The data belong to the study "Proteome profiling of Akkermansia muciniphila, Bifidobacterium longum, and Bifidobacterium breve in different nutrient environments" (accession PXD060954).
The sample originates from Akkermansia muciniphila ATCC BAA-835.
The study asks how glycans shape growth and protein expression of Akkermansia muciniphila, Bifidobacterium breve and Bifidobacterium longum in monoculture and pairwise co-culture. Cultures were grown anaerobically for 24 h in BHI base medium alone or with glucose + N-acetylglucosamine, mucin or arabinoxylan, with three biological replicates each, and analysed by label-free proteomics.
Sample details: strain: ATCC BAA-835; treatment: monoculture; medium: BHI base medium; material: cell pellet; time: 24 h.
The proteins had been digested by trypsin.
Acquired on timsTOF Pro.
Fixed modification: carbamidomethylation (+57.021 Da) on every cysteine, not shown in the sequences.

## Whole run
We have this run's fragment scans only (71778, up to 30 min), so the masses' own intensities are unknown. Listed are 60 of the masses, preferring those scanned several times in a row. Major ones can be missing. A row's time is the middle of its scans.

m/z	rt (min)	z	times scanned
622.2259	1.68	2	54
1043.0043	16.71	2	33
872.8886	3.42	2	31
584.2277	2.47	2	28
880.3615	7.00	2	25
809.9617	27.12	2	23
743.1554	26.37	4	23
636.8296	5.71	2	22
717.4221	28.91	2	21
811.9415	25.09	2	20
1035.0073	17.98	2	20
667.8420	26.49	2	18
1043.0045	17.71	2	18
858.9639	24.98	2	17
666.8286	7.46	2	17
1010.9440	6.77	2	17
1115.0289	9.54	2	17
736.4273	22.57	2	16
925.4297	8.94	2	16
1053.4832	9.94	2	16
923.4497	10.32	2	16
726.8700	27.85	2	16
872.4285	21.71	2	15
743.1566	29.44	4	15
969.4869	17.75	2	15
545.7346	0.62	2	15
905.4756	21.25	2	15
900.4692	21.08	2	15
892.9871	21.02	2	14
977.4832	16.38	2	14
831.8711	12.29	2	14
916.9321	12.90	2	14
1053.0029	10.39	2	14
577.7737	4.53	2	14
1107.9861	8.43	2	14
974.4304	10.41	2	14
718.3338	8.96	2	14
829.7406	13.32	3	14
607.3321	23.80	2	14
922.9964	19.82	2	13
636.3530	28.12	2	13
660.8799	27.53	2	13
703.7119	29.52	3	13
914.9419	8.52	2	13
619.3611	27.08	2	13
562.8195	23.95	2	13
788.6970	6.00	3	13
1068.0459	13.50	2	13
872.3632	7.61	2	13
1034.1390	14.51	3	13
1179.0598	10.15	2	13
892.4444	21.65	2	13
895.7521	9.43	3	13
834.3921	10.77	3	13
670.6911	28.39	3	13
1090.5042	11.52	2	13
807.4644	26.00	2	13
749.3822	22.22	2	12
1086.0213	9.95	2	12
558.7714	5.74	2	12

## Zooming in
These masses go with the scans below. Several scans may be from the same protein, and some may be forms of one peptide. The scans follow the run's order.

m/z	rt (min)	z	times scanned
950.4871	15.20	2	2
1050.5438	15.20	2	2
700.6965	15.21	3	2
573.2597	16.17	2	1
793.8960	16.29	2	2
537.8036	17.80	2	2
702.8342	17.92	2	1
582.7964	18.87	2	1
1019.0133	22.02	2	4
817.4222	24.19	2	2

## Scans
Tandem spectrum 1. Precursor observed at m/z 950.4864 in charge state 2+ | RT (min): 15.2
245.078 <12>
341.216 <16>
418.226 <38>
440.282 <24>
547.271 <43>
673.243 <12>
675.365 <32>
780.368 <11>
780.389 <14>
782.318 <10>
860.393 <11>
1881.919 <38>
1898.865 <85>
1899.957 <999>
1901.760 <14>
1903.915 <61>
Labelled peaks:
418.226 y4
547.271 y5
675.365 y6
780.389 y14++
341.216 b3
440.282 b4
1899.957 precursor
Assignment: LLNVDNDEQAIKEPSSK (90%)

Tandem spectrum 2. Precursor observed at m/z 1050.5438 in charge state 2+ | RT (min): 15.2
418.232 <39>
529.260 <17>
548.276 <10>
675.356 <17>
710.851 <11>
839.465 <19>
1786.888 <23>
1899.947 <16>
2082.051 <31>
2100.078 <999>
Labelled peaks:
418.232 y4
675.356 y6
1786.888 y16
1899.947 y17
529.260 y5-H2O
2100.078 precursor
Assignment: TVLLNVDNDEQAIKEPSSK (60%)

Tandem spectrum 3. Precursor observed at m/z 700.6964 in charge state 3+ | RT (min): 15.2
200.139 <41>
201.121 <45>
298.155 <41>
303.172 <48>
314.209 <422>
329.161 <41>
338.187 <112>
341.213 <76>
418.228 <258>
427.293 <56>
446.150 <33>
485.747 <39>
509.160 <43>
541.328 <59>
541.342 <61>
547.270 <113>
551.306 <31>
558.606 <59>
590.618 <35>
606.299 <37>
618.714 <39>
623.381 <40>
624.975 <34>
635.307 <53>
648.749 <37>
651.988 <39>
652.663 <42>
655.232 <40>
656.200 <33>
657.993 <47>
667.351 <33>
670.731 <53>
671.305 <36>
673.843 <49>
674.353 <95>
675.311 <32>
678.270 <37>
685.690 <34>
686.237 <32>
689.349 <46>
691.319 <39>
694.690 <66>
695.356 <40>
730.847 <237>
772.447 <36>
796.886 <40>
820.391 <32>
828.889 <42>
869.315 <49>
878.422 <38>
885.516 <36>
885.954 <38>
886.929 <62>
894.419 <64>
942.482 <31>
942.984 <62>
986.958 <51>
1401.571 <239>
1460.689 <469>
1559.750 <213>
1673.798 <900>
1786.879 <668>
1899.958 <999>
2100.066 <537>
Compared with scan 1, the neutral mass is about 200.11 Da heavier. Recurring here: scan 1's y4 and y5. Shifted by that mass: scan 1's b3 to 541.328 (b5 here).
Labelled peaks:
418.228 y4
547.270 y5
338.187 y6++
1460.689 y13
730.847 y13++
1559.750 y14
1673.798 y15
1786.879 y16
1899.958 y17
201.121 b2
314.209 b3
427.293 b4
541.328 b5
828.889 y15-NH3++
623.381 b6-NH3
694.690 precursor-H2O+++
2100.066 precursor
Assignment: TVLLNVDNDEQAIKEPSSK (90%)

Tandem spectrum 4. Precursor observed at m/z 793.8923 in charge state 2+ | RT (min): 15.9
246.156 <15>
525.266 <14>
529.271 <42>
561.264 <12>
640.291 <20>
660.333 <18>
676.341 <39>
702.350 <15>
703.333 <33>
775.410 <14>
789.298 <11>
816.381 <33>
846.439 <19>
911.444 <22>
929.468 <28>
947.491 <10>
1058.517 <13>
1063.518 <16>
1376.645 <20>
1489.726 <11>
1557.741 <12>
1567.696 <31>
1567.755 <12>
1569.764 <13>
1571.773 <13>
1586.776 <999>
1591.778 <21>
Labelled peaks:
246.156 y2
529.271 y5
676.341 y6
775.410 y7
846.439 y8
947.491 y9
1376.645 y14
1489.726 y15
525.266 b6
640.291 b7
911.444 b10
1058.517 b11
1586.776 precursor
Assignment: PLAGGEDTAVFPADAR (99%)

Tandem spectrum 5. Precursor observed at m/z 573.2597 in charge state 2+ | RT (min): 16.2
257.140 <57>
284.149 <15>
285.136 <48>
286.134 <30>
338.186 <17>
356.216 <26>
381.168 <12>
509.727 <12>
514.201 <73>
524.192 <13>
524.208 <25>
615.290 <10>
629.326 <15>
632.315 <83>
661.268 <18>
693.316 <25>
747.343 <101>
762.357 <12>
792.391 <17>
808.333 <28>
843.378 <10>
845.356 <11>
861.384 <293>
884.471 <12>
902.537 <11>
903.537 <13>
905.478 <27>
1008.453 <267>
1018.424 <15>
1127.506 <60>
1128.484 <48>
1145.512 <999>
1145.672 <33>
Labelled peaks:
632.315 y4
747.343 y5
861.384 y6
1008.453 y7
285.136 b2
514.201 b4
661.268 b5
808.333 b6
615.290 y4-NH3
843.378 y6-H2O
381.168 b3-H2O
257.140 a2
1145.512 precursor
524.208 internal-FNDF
Assignment: HFNDFFYR (99%)

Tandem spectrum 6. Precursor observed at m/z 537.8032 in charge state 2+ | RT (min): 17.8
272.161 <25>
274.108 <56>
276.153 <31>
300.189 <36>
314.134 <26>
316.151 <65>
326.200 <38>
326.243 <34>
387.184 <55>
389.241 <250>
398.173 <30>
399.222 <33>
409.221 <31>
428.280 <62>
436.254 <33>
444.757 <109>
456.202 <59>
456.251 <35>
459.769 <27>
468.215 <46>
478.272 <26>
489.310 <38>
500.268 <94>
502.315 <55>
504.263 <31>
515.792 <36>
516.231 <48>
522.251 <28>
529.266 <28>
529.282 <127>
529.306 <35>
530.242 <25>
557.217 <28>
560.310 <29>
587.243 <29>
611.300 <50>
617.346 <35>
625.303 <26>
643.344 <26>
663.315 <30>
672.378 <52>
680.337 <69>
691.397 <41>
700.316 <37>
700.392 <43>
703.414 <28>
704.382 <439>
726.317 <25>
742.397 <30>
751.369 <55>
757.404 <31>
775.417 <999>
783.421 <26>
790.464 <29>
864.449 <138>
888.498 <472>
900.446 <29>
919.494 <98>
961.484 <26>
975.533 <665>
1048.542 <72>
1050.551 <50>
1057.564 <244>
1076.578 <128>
Labelled peaks:
276.153 y2
389.241 y3
502.315 y4
617.346 y5
704.382 y6
775.417 y7
888.498 y8
444.757 y8++
975.533 y9
300.189 b3
757.404 y7-H2O
529.282 precursor-NH3++
272.161 internal-SLA
316.151 internal-SDL
387.184 internal-LASD
Assignment: VSLASDLLEK (99%)

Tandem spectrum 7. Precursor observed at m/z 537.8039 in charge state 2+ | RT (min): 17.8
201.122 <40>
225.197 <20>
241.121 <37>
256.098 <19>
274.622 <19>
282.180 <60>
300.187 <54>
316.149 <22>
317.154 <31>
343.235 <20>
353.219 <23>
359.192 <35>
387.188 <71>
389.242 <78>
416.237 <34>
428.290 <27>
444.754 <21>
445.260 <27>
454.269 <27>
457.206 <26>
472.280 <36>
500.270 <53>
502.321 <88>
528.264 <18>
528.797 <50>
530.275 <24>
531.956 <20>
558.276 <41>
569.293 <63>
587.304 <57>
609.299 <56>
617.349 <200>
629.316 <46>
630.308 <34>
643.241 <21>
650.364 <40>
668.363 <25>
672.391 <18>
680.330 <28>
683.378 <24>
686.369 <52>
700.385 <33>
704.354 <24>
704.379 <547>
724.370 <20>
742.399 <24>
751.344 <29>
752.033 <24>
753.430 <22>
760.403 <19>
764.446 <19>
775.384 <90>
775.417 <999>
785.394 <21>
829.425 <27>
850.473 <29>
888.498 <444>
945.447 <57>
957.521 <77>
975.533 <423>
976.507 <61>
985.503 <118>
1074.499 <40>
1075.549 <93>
The same precursor as scan 6 and at about the same time. Recurring here: that scan's y3, y4, y5, y6, y7, y8, y8++ and y9.
Labelled peaks:
389.242 y3
502.321 y4
617.349 y5
704.379 y6
775.417 y7
888.498 y8
444.754 y8++
975.533 y9
300.187 b3
686.369 b7
957.521 y9-H2O
282.180 b3-H2O
353.219 b4-H2O
668.363 b7-H2O
528.797 precursor-H2O++
201.122 internal-SL
316.149 internal-SDL
359.192 internal-SLAS
387.188 internal-LASD
Assignment: VSLASDLLEK (99%)

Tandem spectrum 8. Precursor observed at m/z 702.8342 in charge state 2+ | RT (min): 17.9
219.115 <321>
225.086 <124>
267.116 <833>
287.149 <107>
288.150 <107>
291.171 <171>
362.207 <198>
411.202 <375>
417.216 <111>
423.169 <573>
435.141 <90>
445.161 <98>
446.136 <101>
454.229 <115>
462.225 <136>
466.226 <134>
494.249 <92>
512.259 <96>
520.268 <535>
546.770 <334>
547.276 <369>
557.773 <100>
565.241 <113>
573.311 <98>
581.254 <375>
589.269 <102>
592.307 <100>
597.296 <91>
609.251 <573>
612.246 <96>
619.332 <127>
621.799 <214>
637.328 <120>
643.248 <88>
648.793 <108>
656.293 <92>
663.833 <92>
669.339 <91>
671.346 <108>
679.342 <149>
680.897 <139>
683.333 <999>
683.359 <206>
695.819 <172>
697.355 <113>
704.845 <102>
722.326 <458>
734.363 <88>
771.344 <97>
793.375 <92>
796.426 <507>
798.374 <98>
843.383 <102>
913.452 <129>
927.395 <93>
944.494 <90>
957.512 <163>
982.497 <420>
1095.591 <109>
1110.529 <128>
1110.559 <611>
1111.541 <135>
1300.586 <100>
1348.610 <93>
Labelled peaks:
291.171 y3
362.207 y4
520.268 y6
683.333 y7
796.426 y8
982.497 y9
1110.559 y10
423.169 b3
609.251 b4
722.326 b5
546.770 y10-H2O++
547.276 y10-NH3++
267.116 a2
581.254 a4
Assignment: YMQWIYGTASGK (99%)

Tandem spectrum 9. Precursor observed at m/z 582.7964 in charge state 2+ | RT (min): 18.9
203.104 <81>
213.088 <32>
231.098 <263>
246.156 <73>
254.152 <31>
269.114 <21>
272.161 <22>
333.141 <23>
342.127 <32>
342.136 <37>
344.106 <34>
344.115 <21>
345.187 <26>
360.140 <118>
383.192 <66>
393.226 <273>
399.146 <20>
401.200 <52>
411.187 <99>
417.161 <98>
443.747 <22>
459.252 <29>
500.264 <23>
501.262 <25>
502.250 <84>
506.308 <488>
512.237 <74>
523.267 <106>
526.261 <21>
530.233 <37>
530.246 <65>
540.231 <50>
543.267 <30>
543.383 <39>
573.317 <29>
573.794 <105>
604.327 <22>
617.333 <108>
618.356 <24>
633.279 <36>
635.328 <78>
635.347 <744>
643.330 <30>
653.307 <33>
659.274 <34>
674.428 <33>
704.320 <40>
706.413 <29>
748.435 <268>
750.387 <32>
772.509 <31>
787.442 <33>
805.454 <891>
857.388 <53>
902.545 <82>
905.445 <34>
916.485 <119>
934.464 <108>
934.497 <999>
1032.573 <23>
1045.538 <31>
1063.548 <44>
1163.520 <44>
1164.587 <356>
Labelled peaks:
246.156 y2
393.226 y3
506.308 y4
635.347 y5
748.435 y6
805.454 y7
934.497 y8
1063.548 y9
231.098 b2
360.140 b3
417.161 b4
530.246 b5
617.333 y5-H2O
787.442 y7-H2O
916.485 y8-H2O
1045.538 y9-H2O
523.267 y9-H2O++
213.088 b2-H2O
342.127 b3-H2O
399.146 b4-H2O
512.237 b5-H2O
203.104 a2
502.250 a5
573.794 precursor-H2O++
1164.587 precursor
Assignment: TEEGLELFAR (99%)

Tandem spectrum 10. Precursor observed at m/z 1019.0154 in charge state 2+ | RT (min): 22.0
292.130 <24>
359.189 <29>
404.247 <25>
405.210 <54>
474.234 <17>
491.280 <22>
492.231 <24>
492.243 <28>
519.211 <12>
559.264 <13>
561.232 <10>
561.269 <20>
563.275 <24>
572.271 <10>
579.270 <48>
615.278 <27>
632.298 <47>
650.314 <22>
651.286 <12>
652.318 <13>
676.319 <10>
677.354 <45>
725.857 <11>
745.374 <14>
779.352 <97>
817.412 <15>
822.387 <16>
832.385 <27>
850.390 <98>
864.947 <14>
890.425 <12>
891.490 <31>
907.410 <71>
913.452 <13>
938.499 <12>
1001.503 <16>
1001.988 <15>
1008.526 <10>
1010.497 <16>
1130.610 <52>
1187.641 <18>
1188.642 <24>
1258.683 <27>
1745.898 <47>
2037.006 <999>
Labelled peaks:
404.247 y4
491.280 y5
677.354 y6
891.490 y8
1130.610 y11
1187.641 y12
1258.683 y13
1745.898 y18
292.130 b2
405.210 b3
492.243 b4
579.270 b5
650.314 b6
779.352 b7
850.390 b8
907.410 b9
864.947 y18-NH3++
474.234 b4-H2O
561.269 b5-H2O
632.298 b6-H2O
832.385 b8-H2O
1010.497 precursor-NH3++
2037.006 precursor
359.189 internal-LSSA
1188.642 y12 iso1
Assignment: YQLSSAEAGPAATLWSSVAK (99%)

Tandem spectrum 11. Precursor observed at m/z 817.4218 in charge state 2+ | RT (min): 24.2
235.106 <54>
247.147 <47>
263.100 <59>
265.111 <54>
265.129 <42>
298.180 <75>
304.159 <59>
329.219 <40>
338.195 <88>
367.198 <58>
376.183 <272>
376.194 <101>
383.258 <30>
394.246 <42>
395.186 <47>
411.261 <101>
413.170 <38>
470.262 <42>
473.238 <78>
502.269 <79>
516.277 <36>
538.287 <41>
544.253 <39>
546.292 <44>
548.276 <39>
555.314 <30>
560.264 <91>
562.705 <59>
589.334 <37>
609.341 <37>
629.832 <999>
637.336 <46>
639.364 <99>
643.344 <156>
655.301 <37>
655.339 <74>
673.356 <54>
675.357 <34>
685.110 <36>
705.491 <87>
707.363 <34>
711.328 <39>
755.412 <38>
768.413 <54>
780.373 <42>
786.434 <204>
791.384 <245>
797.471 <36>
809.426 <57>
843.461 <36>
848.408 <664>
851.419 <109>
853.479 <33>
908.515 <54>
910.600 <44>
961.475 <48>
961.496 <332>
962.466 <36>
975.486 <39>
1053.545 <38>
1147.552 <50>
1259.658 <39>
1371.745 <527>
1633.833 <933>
Labelled peaks:
304.159 y2
589.334 y5
791.384 y7
848.408 y8
961.496 y9
629.832 y12++
1371.745 y13
263.100 b2
376.183 b3
473.238 b4
560.264 b5
673.356 b6
786.434 b7
843.461 b8
1259.658 b12
655.339 b6-H2O
235.106 a2
1633.833 precursor
411.261 internal-LPSL
555.314 internal-PSLLGS
Assignment: FDLPSLLGSDTLAER (99%)

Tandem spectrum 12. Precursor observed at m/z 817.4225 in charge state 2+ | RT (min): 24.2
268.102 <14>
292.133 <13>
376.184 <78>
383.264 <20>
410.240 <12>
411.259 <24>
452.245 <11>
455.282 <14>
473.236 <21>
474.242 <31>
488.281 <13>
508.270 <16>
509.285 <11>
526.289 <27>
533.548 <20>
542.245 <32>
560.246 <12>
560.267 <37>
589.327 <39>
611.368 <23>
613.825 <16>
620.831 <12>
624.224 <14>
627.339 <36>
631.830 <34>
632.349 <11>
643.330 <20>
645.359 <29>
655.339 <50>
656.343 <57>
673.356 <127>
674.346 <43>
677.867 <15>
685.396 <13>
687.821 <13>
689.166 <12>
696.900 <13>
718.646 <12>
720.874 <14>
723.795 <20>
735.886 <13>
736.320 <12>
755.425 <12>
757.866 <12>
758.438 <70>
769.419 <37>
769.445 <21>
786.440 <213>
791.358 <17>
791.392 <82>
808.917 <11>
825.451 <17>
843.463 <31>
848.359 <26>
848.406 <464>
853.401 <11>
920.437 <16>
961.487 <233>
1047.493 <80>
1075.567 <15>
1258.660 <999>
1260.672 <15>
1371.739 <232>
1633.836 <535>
The same precursor as scan 11 and at about the same time. The peaks in common include scan 11's b6, b7, b8, y5, y7, y8, y9 and y13.
Labelled peaks:
488.281 y4
589.327 y5
791.392 y7
848.406 y8
961.487 y9
1258.660 y12
1371.739 y13
376.184 b3
473.236 b4
560.267 b5
673.356 b6
786.440 b7
843.463 b8
620.831 y12-H2O++
677.867 y13-NH3++
655.339 b6-H2O
825.451 b8-H2O
645.359 a6
758.438 a7
808.917 precursor-NH3++
1633.836 precursor
411.259 internal-LPSL
Assignment: FDLPSLLGSDTLAER (99%)

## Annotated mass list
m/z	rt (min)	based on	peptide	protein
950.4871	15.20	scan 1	LLNVDNDEQAIKEPSSK	Major facilitator superfamily MFS_1 (B2UKX3)
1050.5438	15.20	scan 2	TVLLNVDNDEQAIKEPSSK (uncertain)	Major facilitator superfamily MFS_1 (B2UKX3), if the peptide is right
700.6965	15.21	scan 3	TVLLNVDNDEQAIKEPSSK	Major facilitator superfamily MFS_1 (B2UKX3)
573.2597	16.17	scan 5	HFNDFFYR	Phosphatidylserine decarboxylase-related (B2UM27)
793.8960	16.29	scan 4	PLAGGEDTAVFPADAR	Phosphatidylserine decarboxylase-related (B2UM27)
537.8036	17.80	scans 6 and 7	VSLASDLLEK	Phosphatidylserine decarboxylase-related (B2UM27)
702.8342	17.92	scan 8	YMQWIYGTASGK	Phosphatidylserine decarboxylase-related (B2UM27)
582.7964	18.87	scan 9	TEEGLELFAR	Phosphatidylserine decarboxylase-related (B2UM27)
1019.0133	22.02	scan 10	YQLSSAEAGPAATLWSSVAK	Major facilitator superfamily MFS_1 (B2UKX3)
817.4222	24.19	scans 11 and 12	FDLPSLLGSDTLAER	Phosphatidylserine decarboxylase-related (B2UM27)

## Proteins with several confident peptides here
- Scans 1, 3 and 10: 3 peptides of Major facilitator superfamily MFS_1 (Amuc_1424, B2UKX3). These scans cover residues 622-640 and 685-704 of its 850 residues. Scan 2 may belong here too.
- Scans 4, 5, 6, 7, 8, 9, 11 and 12: 6 peptides of Phosphatidylserine decarboxylase-related (Amuc_1652, B2UM27). These scans cover residues 24-35, 87-94, 102-117, 137-151 and 269-288 of its 298 residues.